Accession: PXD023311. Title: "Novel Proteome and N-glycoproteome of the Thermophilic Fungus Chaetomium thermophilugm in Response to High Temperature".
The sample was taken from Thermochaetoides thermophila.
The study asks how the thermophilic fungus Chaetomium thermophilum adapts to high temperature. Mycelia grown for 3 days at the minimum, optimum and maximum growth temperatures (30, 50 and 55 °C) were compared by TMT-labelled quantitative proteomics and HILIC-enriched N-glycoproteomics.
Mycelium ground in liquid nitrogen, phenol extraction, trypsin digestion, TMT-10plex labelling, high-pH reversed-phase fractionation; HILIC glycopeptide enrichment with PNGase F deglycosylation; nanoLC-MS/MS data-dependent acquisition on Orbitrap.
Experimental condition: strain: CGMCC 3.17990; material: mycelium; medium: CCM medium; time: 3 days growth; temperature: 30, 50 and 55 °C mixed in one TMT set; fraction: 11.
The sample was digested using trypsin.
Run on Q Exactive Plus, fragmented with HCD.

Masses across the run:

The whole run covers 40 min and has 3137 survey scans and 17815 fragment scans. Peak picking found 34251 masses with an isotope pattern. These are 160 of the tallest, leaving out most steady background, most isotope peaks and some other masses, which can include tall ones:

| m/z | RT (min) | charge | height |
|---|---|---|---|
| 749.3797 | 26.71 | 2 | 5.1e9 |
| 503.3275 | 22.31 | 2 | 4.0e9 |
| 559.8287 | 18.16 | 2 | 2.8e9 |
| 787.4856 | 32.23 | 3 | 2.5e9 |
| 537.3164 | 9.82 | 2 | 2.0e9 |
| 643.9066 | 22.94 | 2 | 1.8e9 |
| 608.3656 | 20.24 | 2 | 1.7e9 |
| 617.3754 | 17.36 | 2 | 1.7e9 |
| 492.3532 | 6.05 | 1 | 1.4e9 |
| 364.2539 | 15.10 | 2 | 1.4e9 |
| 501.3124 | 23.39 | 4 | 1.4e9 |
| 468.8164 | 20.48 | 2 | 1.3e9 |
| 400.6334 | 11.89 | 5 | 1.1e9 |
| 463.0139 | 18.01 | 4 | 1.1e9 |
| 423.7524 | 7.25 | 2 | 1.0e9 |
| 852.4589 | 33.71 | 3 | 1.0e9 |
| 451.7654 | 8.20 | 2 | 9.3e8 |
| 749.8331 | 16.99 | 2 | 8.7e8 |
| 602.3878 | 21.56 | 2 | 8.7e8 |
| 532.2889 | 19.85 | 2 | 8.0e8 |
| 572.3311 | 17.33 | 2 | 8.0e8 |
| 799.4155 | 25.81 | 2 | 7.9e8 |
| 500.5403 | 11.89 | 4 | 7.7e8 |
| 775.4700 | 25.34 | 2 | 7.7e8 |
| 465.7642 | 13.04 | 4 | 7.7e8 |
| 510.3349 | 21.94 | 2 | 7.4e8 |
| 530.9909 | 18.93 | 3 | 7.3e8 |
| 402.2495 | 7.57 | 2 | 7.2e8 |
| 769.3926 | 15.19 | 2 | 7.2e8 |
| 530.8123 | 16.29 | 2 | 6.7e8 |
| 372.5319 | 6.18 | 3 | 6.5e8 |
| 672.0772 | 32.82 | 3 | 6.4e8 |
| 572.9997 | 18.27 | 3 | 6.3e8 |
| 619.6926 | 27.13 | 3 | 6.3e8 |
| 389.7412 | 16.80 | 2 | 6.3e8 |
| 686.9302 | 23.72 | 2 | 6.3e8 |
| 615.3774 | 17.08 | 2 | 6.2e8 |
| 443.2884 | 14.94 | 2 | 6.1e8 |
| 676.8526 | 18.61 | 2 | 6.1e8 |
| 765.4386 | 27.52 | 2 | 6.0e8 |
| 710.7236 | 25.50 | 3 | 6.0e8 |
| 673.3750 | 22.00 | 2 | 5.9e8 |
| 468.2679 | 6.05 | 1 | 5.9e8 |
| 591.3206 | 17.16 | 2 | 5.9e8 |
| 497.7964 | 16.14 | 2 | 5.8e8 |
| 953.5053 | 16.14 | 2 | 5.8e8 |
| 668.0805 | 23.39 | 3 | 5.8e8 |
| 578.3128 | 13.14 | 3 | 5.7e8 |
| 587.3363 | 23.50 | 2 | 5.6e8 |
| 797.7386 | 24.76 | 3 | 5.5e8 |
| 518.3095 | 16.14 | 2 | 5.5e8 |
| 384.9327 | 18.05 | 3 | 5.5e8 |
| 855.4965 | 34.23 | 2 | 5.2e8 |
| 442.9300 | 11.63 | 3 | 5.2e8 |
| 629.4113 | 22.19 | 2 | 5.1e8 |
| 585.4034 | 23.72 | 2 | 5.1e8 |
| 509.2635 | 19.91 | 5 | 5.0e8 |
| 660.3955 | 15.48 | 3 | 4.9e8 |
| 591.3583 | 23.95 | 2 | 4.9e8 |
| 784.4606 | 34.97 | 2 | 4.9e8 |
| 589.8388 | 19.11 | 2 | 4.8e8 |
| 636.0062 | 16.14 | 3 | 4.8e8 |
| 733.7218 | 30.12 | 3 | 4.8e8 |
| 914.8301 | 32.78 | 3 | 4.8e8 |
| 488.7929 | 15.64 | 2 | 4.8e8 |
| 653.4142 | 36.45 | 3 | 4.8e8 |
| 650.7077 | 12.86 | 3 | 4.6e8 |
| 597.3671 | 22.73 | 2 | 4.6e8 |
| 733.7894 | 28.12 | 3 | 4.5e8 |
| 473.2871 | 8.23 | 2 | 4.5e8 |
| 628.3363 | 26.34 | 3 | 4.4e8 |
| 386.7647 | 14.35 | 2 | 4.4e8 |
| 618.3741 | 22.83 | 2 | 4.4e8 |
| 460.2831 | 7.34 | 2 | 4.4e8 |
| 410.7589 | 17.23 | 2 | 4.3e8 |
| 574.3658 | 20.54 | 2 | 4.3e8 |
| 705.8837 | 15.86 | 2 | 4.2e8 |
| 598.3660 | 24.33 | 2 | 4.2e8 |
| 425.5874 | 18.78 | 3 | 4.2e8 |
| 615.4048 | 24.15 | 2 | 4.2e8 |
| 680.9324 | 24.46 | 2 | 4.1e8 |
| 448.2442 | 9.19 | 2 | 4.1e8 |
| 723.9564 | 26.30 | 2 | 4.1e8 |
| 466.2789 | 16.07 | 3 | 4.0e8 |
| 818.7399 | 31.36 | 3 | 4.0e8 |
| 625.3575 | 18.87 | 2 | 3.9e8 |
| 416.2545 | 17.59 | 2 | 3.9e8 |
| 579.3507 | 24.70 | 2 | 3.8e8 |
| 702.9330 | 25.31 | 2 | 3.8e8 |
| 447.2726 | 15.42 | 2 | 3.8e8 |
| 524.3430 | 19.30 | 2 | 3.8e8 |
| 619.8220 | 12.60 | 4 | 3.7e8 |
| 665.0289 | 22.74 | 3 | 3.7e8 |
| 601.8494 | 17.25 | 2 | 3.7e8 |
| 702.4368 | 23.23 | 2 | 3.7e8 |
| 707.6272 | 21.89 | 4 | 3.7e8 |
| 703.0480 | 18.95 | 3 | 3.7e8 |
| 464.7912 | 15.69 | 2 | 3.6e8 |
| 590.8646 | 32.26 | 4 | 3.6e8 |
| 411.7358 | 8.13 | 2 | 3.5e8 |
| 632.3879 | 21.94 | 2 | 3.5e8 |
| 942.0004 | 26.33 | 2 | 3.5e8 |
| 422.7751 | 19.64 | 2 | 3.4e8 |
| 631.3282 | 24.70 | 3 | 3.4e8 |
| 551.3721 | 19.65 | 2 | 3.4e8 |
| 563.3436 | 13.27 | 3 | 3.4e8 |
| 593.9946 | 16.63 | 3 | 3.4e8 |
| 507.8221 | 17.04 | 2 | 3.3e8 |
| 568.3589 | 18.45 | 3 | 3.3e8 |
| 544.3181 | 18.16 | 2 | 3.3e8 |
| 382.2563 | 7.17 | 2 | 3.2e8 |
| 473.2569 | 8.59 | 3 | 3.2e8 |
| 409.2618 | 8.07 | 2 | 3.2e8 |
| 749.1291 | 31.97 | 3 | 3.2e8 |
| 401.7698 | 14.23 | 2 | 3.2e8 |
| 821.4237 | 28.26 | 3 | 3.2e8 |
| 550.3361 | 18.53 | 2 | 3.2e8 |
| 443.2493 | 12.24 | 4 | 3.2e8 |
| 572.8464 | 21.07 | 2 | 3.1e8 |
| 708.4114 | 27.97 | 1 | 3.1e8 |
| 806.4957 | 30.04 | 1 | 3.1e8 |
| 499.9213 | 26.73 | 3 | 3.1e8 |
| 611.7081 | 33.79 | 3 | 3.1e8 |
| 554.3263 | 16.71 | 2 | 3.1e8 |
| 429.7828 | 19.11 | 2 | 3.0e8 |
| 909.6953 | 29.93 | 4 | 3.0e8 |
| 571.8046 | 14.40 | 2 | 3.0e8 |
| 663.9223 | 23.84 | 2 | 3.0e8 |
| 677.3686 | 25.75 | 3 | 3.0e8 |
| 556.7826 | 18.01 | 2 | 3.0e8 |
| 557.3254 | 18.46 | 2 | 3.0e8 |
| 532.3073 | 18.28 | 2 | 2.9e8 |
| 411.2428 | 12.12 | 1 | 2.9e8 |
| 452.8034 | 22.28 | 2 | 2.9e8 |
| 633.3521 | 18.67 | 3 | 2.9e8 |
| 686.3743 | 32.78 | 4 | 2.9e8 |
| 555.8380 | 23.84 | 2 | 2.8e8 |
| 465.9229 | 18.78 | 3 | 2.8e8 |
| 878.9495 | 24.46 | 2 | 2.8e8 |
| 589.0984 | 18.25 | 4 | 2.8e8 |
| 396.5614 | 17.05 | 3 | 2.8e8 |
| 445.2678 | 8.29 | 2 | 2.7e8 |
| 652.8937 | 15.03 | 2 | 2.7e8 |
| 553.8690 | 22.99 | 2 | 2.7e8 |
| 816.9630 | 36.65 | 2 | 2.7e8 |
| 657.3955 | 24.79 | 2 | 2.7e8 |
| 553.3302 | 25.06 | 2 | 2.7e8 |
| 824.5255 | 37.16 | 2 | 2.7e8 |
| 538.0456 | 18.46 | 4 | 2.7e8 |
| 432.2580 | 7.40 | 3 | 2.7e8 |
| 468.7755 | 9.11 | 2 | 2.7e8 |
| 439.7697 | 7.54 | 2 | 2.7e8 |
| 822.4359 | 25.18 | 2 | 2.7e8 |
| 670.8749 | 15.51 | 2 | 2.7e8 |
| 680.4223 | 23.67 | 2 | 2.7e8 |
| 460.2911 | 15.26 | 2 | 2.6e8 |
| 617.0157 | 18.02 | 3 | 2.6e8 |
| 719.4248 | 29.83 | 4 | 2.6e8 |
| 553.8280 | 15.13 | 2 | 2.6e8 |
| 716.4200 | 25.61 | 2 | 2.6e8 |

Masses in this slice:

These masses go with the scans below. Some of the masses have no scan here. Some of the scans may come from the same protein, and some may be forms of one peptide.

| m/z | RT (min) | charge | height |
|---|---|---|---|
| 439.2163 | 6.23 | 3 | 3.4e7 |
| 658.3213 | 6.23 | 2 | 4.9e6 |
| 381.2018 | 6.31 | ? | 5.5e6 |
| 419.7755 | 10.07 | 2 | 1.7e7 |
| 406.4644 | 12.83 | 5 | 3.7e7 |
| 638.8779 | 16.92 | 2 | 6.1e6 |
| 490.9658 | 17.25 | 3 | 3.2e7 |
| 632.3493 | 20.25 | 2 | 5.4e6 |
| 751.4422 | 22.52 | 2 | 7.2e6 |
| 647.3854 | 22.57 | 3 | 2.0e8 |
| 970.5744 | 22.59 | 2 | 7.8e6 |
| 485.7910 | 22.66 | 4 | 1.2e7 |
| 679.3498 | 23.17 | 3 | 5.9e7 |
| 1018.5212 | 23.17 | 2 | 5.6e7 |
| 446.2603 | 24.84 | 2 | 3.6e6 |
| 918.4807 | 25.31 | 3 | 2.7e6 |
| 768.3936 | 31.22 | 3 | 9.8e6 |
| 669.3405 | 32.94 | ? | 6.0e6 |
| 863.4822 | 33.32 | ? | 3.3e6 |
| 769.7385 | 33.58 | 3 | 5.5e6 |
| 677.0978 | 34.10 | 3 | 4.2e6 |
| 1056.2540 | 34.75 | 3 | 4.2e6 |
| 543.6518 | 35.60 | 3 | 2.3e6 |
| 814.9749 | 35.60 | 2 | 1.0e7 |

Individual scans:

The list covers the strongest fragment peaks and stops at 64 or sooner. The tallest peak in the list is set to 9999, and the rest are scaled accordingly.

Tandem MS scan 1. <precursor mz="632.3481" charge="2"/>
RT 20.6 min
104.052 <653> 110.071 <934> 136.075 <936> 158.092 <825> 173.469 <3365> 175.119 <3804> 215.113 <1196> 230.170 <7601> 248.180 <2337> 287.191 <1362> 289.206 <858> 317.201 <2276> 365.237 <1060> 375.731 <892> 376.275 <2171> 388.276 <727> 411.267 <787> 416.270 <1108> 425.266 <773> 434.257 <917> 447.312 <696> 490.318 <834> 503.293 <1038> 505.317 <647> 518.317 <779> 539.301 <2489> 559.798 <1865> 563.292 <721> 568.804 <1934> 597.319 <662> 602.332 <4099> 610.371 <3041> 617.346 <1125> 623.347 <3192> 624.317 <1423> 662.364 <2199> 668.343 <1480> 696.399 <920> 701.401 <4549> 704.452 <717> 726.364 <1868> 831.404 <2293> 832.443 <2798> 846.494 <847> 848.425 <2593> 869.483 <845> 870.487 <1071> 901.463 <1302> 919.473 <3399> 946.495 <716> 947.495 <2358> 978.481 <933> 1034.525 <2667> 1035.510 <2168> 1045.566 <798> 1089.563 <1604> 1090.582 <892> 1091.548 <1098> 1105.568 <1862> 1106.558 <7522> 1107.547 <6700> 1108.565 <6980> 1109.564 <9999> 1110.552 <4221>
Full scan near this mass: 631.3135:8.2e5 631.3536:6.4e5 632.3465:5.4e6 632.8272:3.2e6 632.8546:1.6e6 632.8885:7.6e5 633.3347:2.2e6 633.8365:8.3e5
Fragment annotation: 175.119 y1+ | 563.292 y5+ | 662.364 y6+ | 848.425 y8+ | 947.495 y9+ | 317.201 b1+ | 416.270 b2+ | 602.332 b4+ | 701.401 b5+ | 832.443 b6+ | 919.473 b7+ | 158.092 y1-NH3+ | 215.113 y2-NH3+ | 831.404 y8-NH3+ | 901.463 b7-H2O+ | 289.206 a1+ | 388.276 a2+ | 623.347 parent-H2O++ | 104.052 M immonium | 230.170 cleaved tag
Sequences that fit:
1) [TMT6plex]-SVGEVMSIGR [high, 99%]

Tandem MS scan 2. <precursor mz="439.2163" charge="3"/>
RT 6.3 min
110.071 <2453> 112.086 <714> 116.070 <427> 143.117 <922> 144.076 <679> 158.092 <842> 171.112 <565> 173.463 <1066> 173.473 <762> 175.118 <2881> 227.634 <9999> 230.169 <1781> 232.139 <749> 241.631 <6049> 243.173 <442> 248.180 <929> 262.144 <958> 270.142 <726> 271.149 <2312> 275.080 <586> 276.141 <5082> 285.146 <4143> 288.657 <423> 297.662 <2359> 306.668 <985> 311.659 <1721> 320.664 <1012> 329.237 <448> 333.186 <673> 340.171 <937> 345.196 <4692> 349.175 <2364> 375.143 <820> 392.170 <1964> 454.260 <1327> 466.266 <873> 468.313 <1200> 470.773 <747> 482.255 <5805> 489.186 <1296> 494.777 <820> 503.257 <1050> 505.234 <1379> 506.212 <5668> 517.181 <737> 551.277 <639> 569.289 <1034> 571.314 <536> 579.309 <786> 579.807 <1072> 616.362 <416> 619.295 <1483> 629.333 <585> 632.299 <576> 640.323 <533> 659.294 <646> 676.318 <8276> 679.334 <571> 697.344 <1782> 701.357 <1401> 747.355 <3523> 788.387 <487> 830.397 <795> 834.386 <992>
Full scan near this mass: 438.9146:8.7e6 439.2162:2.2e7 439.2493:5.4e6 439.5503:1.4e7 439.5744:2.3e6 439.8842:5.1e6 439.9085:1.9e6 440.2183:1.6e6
Fragment annotation: 175.118 y1+ | 232.139 y2+ | 392.170 y3+ | 506.212 y4+ | 619.295 y5+ | 676.318 y6+ | 747.355 y7+ | 834.386 y8+ | 345.196 b1+ | 482.255 b2+ | 241.631 b2++ | 569.289 b3+ | 285.146 b3++ | 640.323 b4+ | 320.664 b4++ | 697.344 b5+ | 349.175 b5++ | 158.092 y1-NH3+ | 375.143 y3-NH3+ | 489.186 y4-NH3+ | 659.294 y6-NH3+ | 551.277 b3-H2O+ | 276.141 b3-H2O++ | 311.659 b4-H2O++ | 679.334 b5-H2O+ | 340.171 b5-H2O++ | 454.260 a2+ | 143.117 int GL-CO | 171.112 int GL | 275.080 int NC[Carbamidomethyl] | 110.071 H immonium | 112.086 R-NH3 immonium | 230.169 cleaved tag
Sequences that fit:
1) [TMT6plex]-DHSAGLNC[Carbamidomethyl]GR [high, 99%]

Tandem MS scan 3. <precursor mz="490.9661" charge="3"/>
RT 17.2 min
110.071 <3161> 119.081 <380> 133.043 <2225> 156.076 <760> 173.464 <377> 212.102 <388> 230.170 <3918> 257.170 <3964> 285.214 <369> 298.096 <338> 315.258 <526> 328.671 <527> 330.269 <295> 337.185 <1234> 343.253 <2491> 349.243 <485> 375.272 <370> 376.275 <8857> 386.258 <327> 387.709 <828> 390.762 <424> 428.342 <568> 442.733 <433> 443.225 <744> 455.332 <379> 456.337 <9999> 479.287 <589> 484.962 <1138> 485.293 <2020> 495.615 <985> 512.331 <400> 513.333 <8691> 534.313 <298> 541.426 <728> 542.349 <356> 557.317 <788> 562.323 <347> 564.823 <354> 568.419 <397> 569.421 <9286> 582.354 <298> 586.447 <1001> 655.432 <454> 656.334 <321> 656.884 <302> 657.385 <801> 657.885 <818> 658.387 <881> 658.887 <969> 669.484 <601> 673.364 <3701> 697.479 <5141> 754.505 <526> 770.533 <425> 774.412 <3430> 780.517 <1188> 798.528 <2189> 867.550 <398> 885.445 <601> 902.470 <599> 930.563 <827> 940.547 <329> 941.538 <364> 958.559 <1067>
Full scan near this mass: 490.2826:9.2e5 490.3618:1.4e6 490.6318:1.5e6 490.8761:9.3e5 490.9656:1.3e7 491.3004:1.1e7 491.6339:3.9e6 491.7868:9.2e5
Fragment annotation: 376.275 y1+ | 513.333 y2+ | 257.170 y2++ | 673.364 y3+ | 337.185 y3++ | 774.412 y4+ | 387.709 y4++ | 902.470 y5+ | 564.823 y7++ | 343.253 b1+ | 456.337 b2+ | 569.421 b3+ | 697.479 b4+ | 798.528 b5+ | 958.559 b6+ | 656.334 y3-NH3+ | 328.671 y3-NH3++ | 885.445 y5-NH3+ | 442.733 y5-H2O++ | 443.225 y5-NH3++ | 780.517 b5-H2O+ | 940.547 b6-H2O+ | 941.538 b6-NH3+ | 315.258 a1+ | 428.342 a2+ | 541.426 a3+ | 669.484 a4+ | 770.533 a5+ | 930.563 a6+ | 484.962 parent-H2O+++ | 485.293 parent-NH3+++ | 298.096 int C[Carbamidomethyl]H | 110.071 H immonium | 133.043 C(cam) immonium | 230.170 cleaved tag
Sequences that fit:
1) [TMT6plex]-LLIQTC[Carbamidomethyl]HK[TMT6plex] [high, 99%]

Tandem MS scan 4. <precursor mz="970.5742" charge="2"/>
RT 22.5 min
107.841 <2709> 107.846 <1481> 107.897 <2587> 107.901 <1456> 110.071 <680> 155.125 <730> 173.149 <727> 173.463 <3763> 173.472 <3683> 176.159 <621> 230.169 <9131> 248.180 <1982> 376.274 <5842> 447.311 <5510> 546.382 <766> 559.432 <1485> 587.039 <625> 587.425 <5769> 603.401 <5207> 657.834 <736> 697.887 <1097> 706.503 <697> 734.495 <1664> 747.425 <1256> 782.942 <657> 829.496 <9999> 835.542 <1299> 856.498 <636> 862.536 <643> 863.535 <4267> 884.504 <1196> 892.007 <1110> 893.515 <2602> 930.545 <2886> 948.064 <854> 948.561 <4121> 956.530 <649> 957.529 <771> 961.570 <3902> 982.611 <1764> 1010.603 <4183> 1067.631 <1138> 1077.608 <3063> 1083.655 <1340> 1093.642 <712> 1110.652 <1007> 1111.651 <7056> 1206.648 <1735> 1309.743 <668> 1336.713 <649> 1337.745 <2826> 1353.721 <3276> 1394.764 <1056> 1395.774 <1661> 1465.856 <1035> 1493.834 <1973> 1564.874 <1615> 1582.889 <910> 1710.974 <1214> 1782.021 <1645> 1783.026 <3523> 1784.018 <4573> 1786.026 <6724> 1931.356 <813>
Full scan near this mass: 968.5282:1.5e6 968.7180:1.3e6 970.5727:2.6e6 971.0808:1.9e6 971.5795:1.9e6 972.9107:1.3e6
Fragment annotation: 376.274 y1+ | 447.311 y2+ | 546.382 y3+ | 603.401 y4+ | 829.496 y6+ | 930.545 y7+ | 1077.608 y8+ | 1206.648 y9+ | 1353.721 y10+ | 587.425 b1+ | 734.495 b2+ | 863.535 b3+ | 1010.603 b4+ | 1111.651 b5+ | 1337.745 b7+ | 1394.764 b8+ | 697.887 b8++ | 1493.834 b9+ | 747.425 b9++ | 1564.874 b10+ | 782.942 b10++ | 1093.642 b5-H2O+ | 559.432 a1+ | 706.503 a2+ | 835.542 a3+ | 982.611 a4+ | 1083.655 a5+ | 1309.743 a7+ | 961.570 parent-H2O++ | 230.169 cleaved tag | 1395.774 b8+ 13C
Sequences that fit:
1) [TMT6plex]-K[TMT6plex]FEFTPEGVAK[TMT6plex] [high, 99%]

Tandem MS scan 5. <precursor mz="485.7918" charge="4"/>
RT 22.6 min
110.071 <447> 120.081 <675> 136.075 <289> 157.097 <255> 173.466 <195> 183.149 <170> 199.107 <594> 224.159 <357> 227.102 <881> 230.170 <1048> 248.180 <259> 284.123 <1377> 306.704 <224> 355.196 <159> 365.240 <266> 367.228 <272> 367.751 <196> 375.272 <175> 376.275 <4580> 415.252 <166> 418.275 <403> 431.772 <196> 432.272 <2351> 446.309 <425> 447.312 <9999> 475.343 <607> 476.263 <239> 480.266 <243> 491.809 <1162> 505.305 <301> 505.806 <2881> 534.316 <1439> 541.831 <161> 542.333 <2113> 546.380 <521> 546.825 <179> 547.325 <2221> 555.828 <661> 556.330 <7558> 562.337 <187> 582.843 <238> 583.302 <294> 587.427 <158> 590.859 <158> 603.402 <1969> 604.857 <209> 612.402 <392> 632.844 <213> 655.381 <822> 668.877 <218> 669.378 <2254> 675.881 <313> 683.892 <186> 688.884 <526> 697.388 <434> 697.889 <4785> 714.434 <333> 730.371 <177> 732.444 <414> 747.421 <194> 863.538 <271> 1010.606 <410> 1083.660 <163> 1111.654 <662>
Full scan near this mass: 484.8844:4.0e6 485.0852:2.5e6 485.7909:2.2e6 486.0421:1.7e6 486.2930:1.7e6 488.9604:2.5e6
Same neutral mass as scan 4, in a different charge state and at about the same time. Recurring here: scan 4's b4+, b5+, b8++, b9++, y1+, y2+, y3+ and y4+.
Fragment annotation: 376.275 y1+ | 447.312 y2+ | 224.159 y2++ | 546.380 y3+ | 603.402 y4+ | 732.444 y5+ | 415.252 y6++ | 587.427 b1+ | 367.751 b2++ | 863.538 b3+ | 432.272 b3++ | 1010.606 b4+ | 505.806 b4++ | 1111.654 b5+ | 556.330 b5++ | 604.857 b6++ | 669.378 b7++ | 697.889 b8++ | 747.421 b9++ | 714.434 y5-H2O+ | 547.325 b5-H2O++ | 688.884 b8-H2O++ | 1083.660 a5+ | 157.097 int GV | 199.107 int TP | 227.102 int PE | 284.123 int PEG | 120.081 F immonium | 230.170 cleaved tag
Sequences that fit:
1) [TMT6plex]-K[TMT6plex]FEFTPEGVAK[TMT6plex] [high, 99%]

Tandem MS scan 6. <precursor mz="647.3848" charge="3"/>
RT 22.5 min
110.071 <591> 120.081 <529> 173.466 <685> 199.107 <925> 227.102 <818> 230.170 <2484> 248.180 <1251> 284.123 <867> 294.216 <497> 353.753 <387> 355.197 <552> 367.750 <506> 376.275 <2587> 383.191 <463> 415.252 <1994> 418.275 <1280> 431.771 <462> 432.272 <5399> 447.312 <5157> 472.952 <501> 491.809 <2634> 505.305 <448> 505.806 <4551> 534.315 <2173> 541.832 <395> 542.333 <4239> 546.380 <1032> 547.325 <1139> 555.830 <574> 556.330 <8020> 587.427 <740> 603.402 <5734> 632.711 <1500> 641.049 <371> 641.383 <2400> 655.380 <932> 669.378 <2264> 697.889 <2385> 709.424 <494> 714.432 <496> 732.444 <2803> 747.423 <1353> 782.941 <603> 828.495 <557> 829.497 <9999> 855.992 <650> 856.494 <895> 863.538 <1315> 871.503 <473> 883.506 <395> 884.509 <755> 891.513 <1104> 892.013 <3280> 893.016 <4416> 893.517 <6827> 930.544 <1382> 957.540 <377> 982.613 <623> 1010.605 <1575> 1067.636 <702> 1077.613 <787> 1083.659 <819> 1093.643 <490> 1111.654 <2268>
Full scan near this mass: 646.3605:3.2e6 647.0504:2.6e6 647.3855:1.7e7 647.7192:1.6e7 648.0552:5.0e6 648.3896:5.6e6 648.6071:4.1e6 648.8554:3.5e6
The same neutral mass as scan 4, at another charge and at about the same time. Shared peaks include scan 4's b10++, y1+, y2+, y3+, y4+, y6+, y7+ and y8+.
Fragment annotation: 376.275 y1+ | 447.312 y2+ | 546.380 y3+ | 603.402 y4+ | 732.444 y5+ | 829.497 y6+ | 415.252 y6++ | 930.544 y7+ | 1077.613 y8+ | 587.427 b1+ | 294.216 b1++ | 367.750 b2++ | 863.538 b3+ | 432.272 b3++ | 1010.605 b4+ | 505.806 b4++ | 1111.654 b5+ | 556.330 b5++ | 669.378 b7++ | 697.889 b8++ | 747.423 b9++ | 782.941 b10++ | 714.432 y5-H2O+ | 1093.643 b5-H2O+ | 547.325 b5-H2O++ | 982.613 a4+ | 1083.659 a5+ | 641.383 parent-H2O+++ | 199.107 int TP | 227.102 int PE | 284.123 int PEG | 383.191 int PEGV | 120.081 F immonium | 230.170 cleaved tag
Sequences that fit:
1) [TMT6plex]-K[TMT6plex]FEFTPEGVAK[TMT6plex] [high, 99%]

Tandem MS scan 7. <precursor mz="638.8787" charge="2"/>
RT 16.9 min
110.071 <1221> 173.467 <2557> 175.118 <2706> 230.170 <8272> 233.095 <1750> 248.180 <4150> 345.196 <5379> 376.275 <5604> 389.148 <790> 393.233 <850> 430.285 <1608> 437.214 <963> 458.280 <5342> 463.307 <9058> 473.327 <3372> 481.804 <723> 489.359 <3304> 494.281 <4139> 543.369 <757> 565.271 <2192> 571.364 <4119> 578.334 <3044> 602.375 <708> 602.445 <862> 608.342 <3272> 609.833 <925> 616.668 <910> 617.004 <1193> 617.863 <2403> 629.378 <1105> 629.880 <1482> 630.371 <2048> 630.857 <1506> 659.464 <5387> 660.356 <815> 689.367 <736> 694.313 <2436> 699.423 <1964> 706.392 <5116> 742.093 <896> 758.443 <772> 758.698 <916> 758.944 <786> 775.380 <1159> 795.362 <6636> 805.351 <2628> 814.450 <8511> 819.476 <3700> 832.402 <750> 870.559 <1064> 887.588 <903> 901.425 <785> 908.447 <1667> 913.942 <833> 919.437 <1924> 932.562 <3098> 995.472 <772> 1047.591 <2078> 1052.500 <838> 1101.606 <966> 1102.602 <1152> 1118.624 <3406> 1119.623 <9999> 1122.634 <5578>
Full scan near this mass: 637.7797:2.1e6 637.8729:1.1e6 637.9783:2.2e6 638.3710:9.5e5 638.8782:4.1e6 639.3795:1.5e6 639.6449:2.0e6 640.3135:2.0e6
Fragment annotation: 376.275 y1+ | 463.307 y2+ | 578.334 y3+ | 706.392 y4+ | 819.476 y5+ | 932.562 y6+ | 345.196 b1+ | 458.280 b2+ | 571.364 b3+ | 699.423 b4+ | 814.450 b5+ | 689.367 y4-NH3+ | 430.285 a2+ | 543.369 a3+ | 630.371 parent-NH3++ | 230.170 cleaved tag
Sequences that fit:
1) [TMT6plex]-DLLQDSK[TMT6plex] [medium, 80%]
2) [TMT6plex]-DLIQDSK[TMT6plex] [very low, 20%]

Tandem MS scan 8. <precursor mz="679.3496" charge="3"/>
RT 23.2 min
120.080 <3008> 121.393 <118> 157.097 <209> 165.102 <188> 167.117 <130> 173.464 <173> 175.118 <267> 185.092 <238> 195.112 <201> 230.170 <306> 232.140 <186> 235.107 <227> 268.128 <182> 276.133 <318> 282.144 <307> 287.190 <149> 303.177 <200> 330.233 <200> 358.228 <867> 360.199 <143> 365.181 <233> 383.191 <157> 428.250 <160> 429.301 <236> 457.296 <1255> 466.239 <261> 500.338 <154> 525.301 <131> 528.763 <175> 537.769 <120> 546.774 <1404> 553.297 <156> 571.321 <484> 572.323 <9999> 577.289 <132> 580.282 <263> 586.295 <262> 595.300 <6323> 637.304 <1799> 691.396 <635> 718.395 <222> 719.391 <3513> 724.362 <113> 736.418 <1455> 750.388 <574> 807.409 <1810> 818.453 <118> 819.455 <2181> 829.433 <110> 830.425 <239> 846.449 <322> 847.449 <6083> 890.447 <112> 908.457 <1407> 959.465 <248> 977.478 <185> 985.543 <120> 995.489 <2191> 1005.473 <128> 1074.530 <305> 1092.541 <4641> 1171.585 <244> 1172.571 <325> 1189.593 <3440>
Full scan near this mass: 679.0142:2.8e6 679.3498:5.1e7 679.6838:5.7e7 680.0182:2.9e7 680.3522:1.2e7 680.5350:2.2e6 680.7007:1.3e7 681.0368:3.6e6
Fragment annotation: 175.118 y1+ | 232.140 y2+ | 303.177 y3+ | 466.239 y4+ | 580.282 y5+ | 637.304 y6+ | 750.388 y7+ | 807.409 y8+ | 908.457 y9+ | 995.489 y10+ | 1092.541 y11+ | 546.774 y11++ | 1189.593 y12+ | 595.300 y12++ | 287.190 b1+ | 358.228 b2+ | 457.296 b3+ | 572.323 b4+ | 719.391 b5+ | 847.449 b6+ | 890.447 y9-H2O+ | 977.478 y10-H2O+ | 1074.530 y11-H2O+ | 537.769 y11-H2O++ | 1171.585 y12-H2O+ | 1172.571 y12-NH3+ | 586.295 y12-H2O++ | 829.433 b6-H2O+ | 830.425 b6-NH3+ | 330.233 a2+ | 429.301 a3+ | 691.396 a5+ | 819.455 a6+ | 157.097 int PS-CO | 167.117 int PP-CO | 185.092 int PS | 195.112 int PP | 235.107 int YA | 276.133 int FQ | 282.144 int PPS | 383.191 int PPST | 553.297 int PPSTGL | 120.080 F immonium | 230.170 cleaved tag
Sequences that fit:
1) [TMT6plex]-GAVDFQPPSTGLGNYAGR [high, 99%]

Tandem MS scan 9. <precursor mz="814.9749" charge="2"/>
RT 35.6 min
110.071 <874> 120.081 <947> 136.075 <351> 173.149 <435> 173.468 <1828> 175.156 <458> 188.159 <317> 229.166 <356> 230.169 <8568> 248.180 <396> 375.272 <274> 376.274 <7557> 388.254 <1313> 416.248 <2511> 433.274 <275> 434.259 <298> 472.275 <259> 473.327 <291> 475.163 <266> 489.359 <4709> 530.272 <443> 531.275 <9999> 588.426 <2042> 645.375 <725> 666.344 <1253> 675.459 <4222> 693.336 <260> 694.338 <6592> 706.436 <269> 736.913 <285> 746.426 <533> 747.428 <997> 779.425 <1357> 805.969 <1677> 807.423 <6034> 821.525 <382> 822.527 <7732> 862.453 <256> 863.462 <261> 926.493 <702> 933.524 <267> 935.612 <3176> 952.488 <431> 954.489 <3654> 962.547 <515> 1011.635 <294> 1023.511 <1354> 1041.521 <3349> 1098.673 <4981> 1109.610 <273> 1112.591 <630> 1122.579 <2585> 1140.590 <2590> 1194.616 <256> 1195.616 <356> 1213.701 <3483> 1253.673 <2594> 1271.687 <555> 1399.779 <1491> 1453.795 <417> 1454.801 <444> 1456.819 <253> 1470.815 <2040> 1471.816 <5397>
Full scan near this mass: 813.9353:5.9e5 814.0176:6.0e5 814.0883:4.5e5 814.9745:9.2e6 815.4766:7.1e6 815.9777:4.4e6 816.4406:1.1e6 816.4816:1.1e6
Fragment annotation: 376.274 y1+ | 489.359 y2+ | 588.426 y3+ | 675.459 y4+ | 822.527 y5+ | 935.612 y6+ | 1098.673 y7+ | 1213.701 y8+ | 416.248 b1+ | 531.275 b2+ | 694.338 b3+ | 807.423 b4+ | 954.489 b5+ | 1041.521 b6+ | 1140.590 b7+ | 1253.673 b8+ | 1023.511 b6-H2O+ | 1122.579 b7-H2O+ | 388.254 a1+ | 666.344 a3+ | 779.425 a4+ | 926.493 a5+ | 1112.591 a7+ | 805.969 parent-H2O++ | 120.081 F immonium | 136.075 Y immonium | 230.169 cleaved tag
Sequences that fit:
1) [TMT6plex]-WDYIFSVIK[TMT6plex] [high, 99%]

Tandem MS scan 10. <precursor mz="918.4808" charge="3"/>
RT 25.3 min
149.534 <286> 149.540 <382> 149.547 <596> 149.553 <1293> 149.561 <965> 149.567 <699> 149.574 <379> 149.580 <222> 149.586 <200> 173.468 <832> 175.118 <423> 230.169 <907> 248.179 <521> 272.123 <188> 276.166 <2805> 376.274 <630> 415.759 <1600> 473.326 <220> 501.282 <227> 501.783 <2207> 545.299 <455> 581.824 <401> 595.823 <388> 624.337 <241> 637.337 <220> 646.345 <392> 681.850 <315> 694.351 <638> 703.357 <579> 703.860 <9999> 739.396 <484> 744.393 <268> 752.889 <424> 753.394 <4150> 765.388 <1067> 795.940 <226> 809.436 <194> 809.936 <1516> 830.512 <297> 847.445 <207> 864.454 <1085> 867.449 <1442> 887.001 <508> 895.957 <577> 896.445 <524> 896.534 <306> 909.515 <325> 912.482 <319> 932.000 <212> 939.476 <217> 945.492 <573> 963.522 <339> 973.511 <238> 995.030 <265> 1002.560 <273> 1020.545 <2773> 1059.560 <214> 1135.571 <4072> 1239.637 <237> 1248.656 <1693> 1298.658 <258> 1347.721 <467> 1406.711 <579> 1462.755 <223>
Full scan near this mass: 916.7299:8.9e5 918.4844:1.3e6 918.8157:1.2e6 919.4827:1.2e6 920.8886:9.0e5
Fragment annotation: 175.118 y1+ | 276.166 y2+ | 694.351 y6+ | 765.388 y7+ | 864.454 y8+ | 963.522 y9+ | 1020.545 y10+ | 1135.571 y11+ | 1248.656 y12+ | 1347.721 y13+ | 1462.755 y14+ | 830.512 b3+ | 415.759 b3++ | 1002.560 b5+ | 501.783 b5++ | 545.299 b6++ | 595.823 b7++ | 646.345 b8++ | 1406.711 b9+ | 703.860 b9++ | 753.394 b10++ | 809.936 b11++ | 867.449 b12++ | 895.957 b13++ | 945.492 b14++ | 995.030 b15++ | 1239.637 b20++ | 744.393 b10-H2O++ | 912.482 parent-H2O+++ | 272.123 int N[Deamidated]GV | 230.169 cleaved tag
Sequences that fit:
1) [TMT6plex]-K[TMT6plex]QDGDSTTDVIN[Deamidated]GVVAGVFDTR [high, 99%]

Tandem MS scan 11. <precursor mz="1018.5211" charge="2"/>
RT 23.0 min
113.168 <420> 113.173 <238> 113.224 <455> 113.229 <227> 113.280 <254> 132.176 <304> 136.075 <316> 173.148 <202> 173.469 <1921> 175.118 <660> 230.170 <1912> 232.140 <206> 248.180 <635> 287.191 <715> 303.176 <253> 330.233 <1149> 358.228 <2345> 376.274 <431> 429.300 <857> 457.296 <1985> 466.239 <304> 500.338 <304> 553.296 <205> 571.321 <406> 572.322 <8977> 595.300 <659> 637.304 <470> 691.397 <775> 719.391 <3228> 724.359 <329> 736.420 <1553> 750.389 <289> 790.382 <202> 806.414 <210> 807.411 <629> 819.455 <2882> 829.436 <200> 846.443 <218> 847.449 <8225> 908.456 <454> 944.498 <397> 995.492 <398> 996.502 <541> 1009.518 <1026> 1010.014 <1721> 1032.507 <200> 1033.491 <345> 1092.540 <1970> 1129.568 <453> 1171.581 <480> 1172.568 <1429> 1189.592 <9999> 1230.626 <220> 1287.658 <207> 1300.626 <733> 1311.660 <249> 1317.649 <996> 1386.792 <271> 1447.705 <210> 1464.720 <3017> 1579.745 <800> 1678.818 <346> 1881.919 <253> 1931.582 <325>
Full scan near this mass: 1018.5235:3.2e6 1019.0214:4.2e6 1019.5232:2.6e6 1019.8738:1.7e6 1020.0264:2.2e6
The same neutral mass as scan 8, at another charge and at about the same time. Recurring here: that scan's y6+, y7+, y8+, y9+, y10+, y11+, y12+ and y12++.
Fragment annotation: 175.118 y1+ | 232.140 y2+ | 303.176 y3+ | 466.239 y4+ | 637.304 y6+ | 750.389 y7+ | 807.411 y8+ | 908.456 y9+ | 995.492 y10+ | 1092.540 y11+ | 1189.592 y12+ | 595.300 y12++ | 1317.649 y13+ | 1464.720 y14+ | 1579.745 y15+ | 790.382 y15++ | 1678.818 y16+ | 287.191 b1+ | 358.228 b2+ | 457.296 b3+ | 572.322 b4+ | 719.391 b5+ | 847.449 b6+ | 944.498 b7+ | 1171.581 y12-H2O+ | 1172.568 y12-NH3+ | 1300.626 y13-NH3+ | 1447.705 y14-NH3+ | 829.436 b6-H2O+ | 330.233 a2+ | 429.300 a3+ | 691.397 a5+ | 819.455 a6+ | 1009.518 parent-H2O++ | 1010.014 parent-NH3++ | 553.296 int PPSTGL | 136.075 Y immonium | 230.170 cleaved tag
Sequences that fit:
1) [TMT6plex]-GAVDFQPPSTGLGNYAGR [high, 99%]

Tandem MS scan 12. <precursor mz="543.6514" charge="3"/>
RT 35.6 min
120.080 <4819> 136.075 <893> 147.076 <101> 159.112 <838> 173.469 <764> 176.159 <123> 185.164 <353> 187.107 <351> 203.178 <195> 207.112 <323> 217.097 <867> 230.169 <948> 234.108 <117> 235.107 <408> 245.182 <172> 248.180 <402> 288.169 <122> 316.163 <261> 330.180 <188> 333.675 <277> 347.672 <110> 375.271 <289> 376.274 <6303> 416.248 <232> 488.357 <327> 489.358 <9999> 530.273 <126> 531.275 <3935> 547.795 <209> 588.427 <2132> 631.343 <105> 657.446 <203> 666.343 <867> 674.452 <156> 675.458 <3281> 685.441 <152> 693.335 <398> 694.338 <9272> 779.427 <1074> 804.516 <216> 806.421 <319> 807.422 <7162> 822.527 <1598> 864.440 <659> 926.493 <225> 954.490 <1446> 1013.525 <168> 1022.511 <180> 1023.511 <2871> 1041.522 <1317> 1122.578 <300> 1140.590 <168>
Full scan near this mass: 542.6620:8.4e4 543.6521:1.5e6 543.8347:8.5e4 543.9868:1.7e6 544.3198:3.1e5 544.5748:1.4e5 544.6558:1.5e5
Same neutral mass as scan 9, in a different charge state and at about the same time. Recurring here: that scan's b5+, b6+, b7+, y1+, y2+, y3+, y4+ and y5+.
Fragment annotation: 376.274 y1+ | 489.358 y2+ | 245.182 y2++ | 588.427 y3+ | 675.458 y4+ | 822.527 y5+ | 416.248 b1+ | 531.275 b2+ | 694.338 b3+ | 807.422 b4+ | 954.490 b5+ | 1041.522 b6+ | 1140.590 b7+ | 657.446 y4-H2O+ | 804.516 y5-H2O+ | 1023.511 b6-H2O+ | 1122.578 b7-H2O+ | 666.343 a3+ | 779.427 a4+ | 926.493 a5+ | 1013.525 a6+ | 159.112 int SV-CO | 187.107 int SV | 207.112 int FS-CO | 217.097 int FS-H2O | 235.107 int FS | 120.080 F immonium | 136.075 Y immonium | 230.169 cleaved tag
Sequences that fit:
1) [TMT6plex]-WDYIFSVIK[TMT6plex] [high, 99%]

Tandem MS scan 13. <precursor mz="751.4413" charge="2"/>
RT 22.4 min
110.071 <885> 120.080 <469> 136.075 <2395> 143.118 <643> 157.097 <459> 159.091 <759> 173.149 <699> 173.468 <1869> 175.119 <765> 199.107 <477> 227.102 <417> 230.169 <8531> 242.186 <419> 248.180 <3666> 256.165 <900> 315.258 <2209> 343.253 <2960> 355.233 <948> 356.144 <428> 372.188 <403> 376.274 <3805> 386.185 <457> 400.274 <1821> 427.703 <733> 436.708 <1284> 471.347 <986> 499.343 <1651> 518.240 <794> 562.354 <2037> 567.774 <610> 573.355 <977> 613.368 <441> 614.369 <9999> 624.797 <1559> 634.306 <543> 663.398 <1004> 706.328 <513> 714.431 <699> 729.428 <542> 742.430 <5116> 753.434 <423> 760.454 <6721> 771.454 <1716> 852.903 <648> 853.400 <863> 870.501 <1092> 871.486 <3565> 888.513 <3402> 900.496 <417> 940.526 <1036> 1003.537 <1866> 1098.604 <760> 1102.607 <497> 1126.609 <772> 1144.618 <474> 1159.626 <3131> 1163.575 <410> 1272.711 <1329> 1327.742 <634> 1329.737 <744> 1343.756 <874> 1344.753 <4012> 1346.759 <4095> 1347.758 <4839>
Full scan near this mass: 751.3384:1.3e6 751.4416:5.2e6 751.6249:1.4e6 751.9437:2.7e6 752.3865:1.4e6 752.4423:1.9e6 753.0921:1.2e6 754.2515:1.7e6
Fragment annotation: 376.274 y1+ | 562.354 y2+ | 663.398 y3+ | 760.454 y4+ | 888.513 y5+ | 1003.537 y6+ | 1102.607 y7+ | 1159.626 y8+ | 343.253 b1+ | 400.274 b2+ | 499.343 b3+ | 614.369 b4+ | 742.430 b5+ | 940.526 b7+ | 1126.609 b8+ | 870.501 y5-H2O+ | 871.486 y5-NH3+ | 315.258 a1+ | 471.347 a3+ | 714.431 a5+ | 157.097 int GV | 199.107 int PT | 159.091 W immonium | 230.169 cleaved tag
Sequences that fit:
1) [TMT6plex]-IGVDQPTWK[TMT6plex] [high, 99%]

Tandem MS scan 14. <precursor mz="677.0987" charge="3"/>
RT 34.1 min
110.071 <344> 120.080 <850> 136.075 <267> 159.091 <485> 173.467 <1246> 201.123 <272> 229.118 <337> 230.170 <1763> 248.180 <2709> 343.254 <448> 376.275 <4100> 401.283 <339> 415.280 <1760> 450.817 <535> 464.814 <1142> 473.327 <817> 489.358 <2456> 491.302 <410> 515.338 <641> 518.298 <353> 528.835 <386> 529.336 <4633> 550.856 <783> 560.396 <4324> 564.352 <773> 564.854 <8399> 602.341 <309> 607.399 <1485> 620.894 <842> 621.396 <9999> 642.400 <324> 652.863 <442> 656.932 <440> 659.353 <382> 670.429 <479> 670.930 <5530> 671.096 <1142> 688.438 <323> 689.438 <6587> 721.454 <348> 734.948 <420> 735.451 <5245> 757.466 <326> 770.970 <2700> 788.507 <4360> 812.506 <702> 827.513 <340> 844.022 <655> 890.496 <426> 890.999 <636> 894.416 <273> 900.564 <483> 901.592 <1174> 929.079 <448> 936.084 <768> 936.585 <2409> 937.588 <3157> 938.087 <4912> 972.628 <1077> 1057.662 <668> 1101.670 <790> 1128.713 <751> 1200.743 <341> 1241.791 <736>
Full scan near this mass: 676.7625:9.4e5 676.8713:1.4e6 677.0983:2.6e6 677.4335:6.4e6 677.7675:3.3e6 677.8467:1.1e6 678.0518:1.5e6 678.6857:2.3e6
Fragment annotation: 376.275 y1+ | 489.358 y2+ | 560.396 y3+ | 689.438 y4+ | 788.507 y5+ | 901.592 y6+ | 972.628 y7+ | 1101.670 y8+ | 1200.743 y9+ | 844.022 y11++ | 343.254 b1+ | 415.280 b3++ | 464.814 b4++ | 1057.662 b5+ | 529.336 b5++ | 564.854 b6++ | 1241.791 b7+ | 621.396 b7++ | 670.930 b8++ | 735.451 b9++ | 770.970 b10++ | 827.513 b11++ | 671.096 parent-H2O+++ | 201.123 int EV-CO | 229.118 int EV | 230.170 cleaved tag
Sequences that fit:
1) [TMT6plex]-IK[TMT6plex]EVEALVEAIK[TMT6plex] [high, 99%]

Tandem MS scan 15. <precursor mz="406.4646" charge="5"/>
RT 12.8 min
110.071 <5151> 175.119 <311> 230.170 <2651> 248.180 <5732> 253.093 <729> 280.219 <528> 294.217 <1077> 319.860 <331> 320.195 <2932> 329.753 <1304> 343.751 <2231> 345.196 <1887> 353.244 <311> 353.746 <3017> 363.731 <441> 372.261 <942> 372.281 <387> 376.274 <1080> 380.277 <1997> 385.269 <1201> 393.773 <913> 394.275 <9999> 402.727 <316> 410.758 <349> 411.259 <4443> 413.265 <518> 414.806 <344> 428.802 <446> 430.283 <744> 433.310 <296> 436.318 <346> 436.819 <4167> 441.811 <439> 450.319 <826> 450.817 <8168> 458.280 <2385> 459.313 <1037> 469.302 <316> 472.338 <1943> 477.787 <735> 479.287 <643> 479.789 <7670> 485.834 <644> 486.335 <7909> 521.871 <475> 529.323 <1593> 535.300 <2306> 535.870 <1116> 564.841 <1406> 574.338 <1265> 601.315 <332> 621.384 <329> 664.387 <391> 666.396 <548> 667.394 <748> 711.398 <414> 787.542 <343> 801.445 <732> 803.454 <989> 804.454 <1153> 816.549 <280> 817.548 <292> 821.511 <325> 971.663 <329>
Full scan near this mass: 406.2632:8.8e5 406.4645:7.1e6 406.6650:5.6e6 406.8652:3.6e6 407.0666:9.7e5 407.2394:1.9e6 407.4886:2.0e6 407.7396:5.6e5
Fragment annotation: -
Sequences that fit: unassigned

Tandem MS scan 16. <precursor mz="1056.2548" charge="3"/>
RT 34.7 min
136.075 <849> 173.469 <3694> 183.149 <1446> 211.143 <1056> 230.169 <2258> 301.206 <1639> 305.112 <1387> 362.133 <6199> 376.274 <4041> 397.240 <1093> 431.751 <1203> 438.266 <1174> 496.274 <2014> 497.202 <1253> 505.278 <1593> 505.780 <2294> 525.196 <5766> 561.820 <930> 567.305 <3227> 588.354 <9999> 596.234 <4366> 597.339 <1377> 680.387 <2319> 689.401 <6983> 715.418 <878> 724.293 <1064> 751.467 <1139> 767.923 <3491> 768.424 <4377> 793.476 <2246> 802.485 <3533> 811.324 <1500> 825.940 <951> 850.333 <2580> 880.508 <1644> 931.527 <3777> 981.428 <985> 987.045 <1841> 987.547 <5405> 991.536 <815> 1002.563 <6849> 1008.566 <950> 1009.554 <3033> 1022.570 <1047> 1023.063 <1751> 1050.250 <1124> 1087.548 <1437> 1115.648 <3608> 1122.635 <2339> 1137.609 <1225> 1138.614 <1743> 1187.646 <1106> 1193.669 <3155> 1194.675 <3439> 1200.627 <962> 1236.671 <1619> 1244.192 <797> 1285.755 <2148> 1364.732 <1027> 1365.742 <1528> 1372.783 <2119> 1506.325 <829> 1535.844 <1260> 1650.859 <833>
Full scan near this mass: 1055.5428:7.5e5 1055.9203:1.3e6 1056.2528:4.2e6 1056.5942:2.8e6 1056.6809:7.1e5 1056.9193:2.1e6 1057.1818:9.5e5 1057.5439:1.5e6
Fragment annotation: -
Sequences that fit: none found

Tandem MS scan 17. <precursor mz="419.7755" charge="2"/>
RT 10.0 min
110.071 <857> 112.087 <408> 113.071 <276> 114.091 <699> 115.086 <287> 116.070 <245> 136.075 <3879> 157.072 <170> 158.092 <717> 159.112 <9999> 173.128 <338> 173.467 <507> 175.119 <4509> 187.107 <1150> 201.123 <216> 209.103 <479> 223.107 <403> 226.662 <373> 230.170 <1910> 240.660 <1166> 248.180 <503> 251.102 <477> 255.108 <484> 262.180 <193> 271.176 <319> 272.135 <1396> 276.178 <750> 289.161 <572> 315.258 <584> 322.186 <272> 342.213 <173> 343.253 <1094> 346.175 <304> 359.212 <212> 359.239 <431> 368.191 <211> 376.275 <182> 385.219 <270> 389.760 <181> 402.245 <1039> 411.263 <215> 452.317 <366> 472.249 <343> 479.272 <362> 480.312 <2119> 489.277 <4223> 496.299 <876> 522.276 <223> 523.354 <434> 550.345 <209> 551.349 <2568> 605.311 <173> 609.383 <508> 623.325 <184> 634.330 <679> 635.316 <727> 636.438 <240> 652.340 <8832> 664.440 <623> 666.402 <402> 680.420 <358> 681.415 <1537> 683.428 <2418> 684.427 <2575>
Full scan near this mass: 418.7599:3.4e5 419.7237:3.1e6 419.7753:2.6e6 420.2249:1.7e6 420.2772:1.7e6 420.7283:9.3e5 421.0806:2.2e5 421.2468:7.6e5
Fragment annotation: -
Sequences that fit: no peptide assigned

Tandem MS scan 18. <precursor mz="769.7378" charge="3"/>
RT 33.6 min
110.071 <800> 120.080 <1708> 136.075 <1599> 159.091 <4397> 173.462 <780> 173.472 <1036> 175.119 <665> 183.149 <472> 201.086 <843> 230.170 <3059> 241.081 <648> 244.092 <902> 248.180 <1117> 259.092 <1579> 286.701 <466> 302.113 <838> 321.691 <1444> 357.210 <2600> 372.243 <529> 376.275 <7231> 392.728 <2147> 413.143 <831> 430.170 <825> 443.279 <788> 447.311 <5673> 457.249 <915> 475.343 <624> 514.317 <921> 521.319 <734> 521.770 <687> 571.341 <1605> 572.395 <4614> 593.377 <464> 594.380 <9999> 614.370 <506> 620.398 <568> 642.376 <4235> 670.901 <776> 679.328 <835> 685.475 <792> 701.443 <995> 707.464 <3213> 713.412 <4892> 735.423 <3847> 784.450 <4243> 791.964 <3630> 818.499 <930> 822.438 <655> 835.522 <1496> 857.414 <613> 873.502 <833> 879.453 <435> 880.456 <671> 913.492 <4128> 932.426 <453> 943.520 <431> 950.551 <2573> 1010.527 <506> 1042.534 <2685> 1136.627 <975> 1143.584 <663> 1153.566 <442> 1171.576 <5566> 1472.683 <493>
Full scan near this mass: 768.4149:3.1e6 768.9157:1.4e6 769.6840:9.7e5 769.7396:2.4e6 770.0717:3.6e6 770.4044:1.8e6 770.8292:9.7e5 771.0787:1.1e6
Fragment annotation: 376.275 y1+ | 447.311 y2+ | 594.380 y3+ | 707.464 y4+ | 835.522 y5+ | 950.551 y6+ | 1136.627 y7+ | 372.243 b2+ | 443.279 b3+ | 514.317 b4+ | 571.341 b5+ | 642.376 b6+ | 713.412 b7+ | 784.450 b8+ | 913.492 b9+ | 1042.534 b10+ | 1171.576 b11+ | 1472.683 b13+ | 818.499 y5-NH3+ | 1153.566 b11-H2O+ | 1143.584 a11+ | 201.086 int AE | 241.081 int EE-H2O | 244.092 int N[Deamidated]Q | 259.092 int EE | 302.113 int WN[Deamidated] | 430.170 int WN[Deamidated]Q | 120.080 F immonium | 159.091 W immonium | 230.170 cleaved tag
Sequences that fit:
1) [TMT6plex]-AAAAGAAAEEEWN[Deamidated]QLFAK[TMT6plex] [high, 99%]

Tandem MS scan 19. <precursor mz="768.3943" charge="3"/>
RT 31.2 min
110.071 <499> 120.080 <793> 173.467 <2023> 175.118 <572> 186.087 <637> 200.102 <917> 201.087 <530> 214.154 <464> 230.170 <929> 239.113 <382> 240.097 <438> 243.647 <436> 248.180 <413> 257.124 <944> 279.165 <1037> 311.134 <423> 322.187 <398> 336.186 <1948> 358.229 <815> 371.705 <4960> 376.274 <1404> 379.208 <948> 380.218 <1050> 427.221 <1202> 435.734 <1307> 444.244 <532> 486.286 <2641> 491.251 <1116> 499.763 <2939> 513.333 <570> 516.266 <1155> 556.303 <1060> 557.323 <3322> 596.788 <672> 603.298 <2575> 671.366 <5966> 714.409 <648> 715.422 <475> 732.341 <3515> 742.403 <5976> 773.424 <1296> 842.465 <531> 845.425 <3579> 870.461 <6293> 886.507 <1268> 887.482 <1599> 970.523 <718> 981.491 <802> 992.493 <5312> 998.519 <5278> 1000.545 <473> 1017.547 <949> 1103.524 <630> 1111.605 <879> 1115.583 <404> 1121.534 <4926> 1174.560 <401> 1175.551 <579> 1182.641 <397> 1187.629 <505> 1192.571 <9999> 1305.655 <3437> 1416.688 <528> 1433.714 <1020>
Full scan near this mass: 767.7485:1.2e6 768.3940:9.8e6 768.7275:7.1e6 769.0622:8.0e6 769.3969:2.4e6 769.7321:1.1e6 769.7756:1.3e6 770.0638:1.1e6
Fragment annotation: 175.118 y1+ | 322.187 y2+ | 379.208 y3+ | 516.266 y4+ | 603.298 y5+ | 732.341 y6+ | 845.425 y7+ | 992.493 y8+ | 1121.534 y9+ | 1192.571 y10+ | 596.788 y10++ | 1305.655 y11+ | 1433.714 y12+ | 358.229 b1+ | 486.286 b2+ | 557.323 b3+ | 671.366 b4+ | 742.403 b5+ | 870.461 b6+ | 998.519 b7+ | 1111.605 b8+ | 1182.641 b9+ | 1103.524 y9-H2O+ | 1174.560 y10-H2O+ | 1175.551 y10-NH3+ | 1416.688 y12-NH3+ | 981.491 b7-NH3+ | 714.409 a5+ | 842.465 a6+ | 970.523 a7+ | 186.087 int AN | 200.102 int QA | 201.087 int AE | 257.124 int QQ | 110.071 H immonium | 120.080 F immonium | 230.170 cleaved tag
Sequences that fit:
1) [TMT6plex]-QQANAQQIAEFLESHGFR [high, 99%]
Likely interfering peptide: [TMT6plex]-EAITEIMVADLGDTTHK[TMT6plex] (3+, m/z 768.08): 376.274 y1+ | 513.333 y2+ | 773.424 b5+ | 886.507 b6+ | 887.482 y6+ | 1017.547 b7+ | 1115.583 y8+

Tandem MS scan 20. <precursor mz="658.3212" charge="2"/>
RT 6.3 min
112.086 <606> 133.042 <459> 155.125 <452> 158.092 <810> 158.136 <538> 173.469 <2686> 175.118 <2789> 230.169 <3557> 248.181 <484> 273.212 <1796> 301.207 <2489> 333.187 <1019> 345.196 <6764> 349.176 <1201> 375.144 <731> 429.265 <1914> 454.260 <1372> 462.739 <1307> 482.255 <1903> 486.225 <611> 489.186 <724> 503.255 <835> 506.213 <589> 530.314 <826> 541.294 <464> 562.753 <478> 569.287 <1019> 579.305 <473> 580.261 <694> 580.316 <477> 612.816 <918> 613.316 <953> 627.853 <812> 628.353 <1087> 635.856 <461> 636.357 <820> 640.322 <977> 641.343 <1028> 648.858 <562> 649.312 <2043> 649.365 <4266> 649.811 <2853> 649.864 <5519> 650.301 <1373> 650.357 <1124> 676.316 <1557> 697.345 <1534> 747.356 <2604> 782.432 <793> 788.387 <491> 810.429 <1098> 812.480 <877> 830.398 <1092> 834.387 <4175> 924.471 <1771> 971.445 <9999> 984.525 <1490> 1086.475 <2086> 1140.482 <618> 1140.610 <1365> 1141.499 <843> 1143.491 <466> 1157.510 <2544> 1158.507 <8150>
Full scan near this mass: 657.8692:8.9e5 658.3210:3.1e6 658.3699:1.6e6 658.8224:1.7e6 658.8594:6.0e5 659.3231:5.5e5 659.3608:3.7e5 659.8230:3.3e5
Same neutral mass as scan 2, in a different charge state and at about the same time. Recurring here: scan 2's b4+, b5+, b5++, y1+, y4+, y6+, y7+ and y8+.
Fragment annotation: 175.118 y1+ | 506.213 y4+ | 676.316 y6+ | 747.356 y7+ | 834.387 y8+ | 971.445 y9+ | 486.225 y9++ | 345.196 b1+ | 482.255 b2+ | 569.287 b3+ | 640.322 b4+ | 697.345 b5+ | 349.176 b5++ | 810.429 b6+ | 924.471 b7+ | 462.739 b7++ | 158.092 y1-NH3+ | 375.144 y3-NH3+ | 489.186 y4-NH3+ | 562.753 b9-NH3++ | 454.260 a2+ | 541.294 a3+ | 782.432 a6+ | 649.312 parent-H2O++ | 649.811 parent-NH3++ | 112.086 R-NH3 immonium | 133.042 C(cam) immonium | 230.169 cleaved tag
Sequences that fit:
1) [TMT6plex]-DHSAGLNC[Carbamidomethyl]GR [high, 99%]
Likely interfering peptide: [TMT6plex]-VRPTEQAER (2+, m/z 657.87): 503.255 y4+ | 812.480 b5+ | 830.398 y7+ | 1140.610 b8+

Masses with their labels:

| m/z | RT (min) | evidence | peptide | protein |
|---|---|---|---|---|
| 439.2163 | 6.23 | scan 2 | [TMT6plex]-DHSAGLNC[Carbamidomethyl]GR | Malate synthase (G0S166) |
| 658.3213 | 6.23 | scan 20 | [TMT6plex]-DHSAGLNC[Carbamidomethyl]GR | Malate synthase (G0S166) |
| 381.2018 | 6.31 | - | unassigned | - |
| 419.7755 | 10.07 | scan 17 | unassigned | - |
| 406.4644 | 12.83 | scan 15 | unassigned | - |
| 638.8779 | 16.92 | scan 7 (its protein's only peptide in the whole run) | [TMT6plex]-DLLQDSK[TMT6plex] (I or L uncertain) | non-specific serine/threonine protein kinase (G0S4Q9) (rests on one peptide) |
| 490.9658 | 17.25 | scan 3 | [TMT6plex]-LLIQTC[Carbamidomethyl]HK[TMT6plex] | Malate synthase (G0S166) |
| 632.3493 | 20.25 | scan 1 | [TMT6plex]-SVGEVMSIGR | Pyrimidine-specific carbamoyl phosphate synthase-aspartate carbamoyl transferase (G0S583) |
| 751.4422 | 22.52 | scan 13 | [TMT6plex]-IGVDQPTWK[TMT6plex] | Pyrimidine-specific carbamoyl phosphate synthase-aspartate carbamoyl transferase (G0S583) |
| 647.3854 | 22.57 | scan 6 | [TMT6plex]-K[TMT6plex]FEFTPEGVAK[TMT6plex] | Transketolase (G0SGL7) |
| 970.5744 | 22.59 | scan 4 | [TMT6plex]-K[TMT6plex]FEFTPEGVAK[TMT6plex] | Transketolase (G0SGL7) |
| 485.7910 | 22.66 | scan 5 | [TMT6plex]-K[TMT6plex]FEFTPEGVAK[TMT6plex] | Transketolase (G0SGL7) |
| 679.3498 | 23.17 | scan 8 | [TMT6plex]-GAVDFQPPSTGLGNYAGR | Transketolase (G0SGL7) |
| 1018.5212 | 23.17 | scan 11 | [TMT6plex]-GAVDFQPPSTGLGNYAGR | Transketolase (G0SGL7) |
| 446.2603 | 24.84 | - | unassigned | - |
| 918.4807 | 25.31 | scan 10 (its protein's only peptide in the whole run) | [TMT6plex]-K[TMT6plex]QDGDSTTDVIN[Deamidated]GVVAGVFDTR | Cellular morphogenesis protein (G0RZM5) (rests on one peptide) |
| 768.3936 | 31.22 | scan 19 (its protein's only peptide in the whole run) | [TMT6plex]-QQANAQQIAEFLESHGFR | Cystathionine beta-lyase (G0S655) (rests on one peptide) |
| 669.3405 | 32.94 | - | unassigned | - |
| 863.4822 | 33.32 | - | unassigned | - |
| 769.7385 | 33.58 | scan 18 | [TMT6plex]-AAAAGAAAEEEWN[Deamidated]QLFAK[TMT6plex] | Transketolase (G0SGL7) |
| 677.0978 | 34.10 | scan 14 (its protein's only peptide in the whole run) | [TMT6plex]-IK[TMT6plex]EVEALVEAIK[TMT6plex] | Oxidoreductase-like protein (G0S5G2) (rests on one peptide) |
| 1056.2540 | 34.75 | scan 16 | unassigned | - |
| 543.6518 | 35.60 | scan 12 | [TMT6plex]-WDYIFSVIK[TMT6plex] | Malate synthase (G0S166) |
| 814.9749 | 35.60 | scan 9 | [TMT6plex]-WDYIFSVIK[TMT6plex] | Malate synthase (G0S166) |

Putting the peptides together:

- Scans 1 and 13: 2 peptides of Pyrimidine-specific carbamoyl phosphate synthase-aspartate carbamoyl transferase (CTHT_0032600, G0S583, Chaetomium thermophilum). These scans cover residues 822-831 and 1122-1130 of its 2253 residues.
- Scans 2, 3, 9, 12 and 20: 3 peptides of Malate synthase (CTHT_0012510, G0S166, Chaetomium thermophilum). These scans cover residues 269-287 and 316-323 of its 542 residues.
- Scans 4, 5, 6, 8, 11 and 18: 3 peptides of Transketolase (CTHT_0066780, G0SGL7, Chaetomium thermophilum). These scans cover residues 301-318, 393-410 and 649-659 of its 686 residues.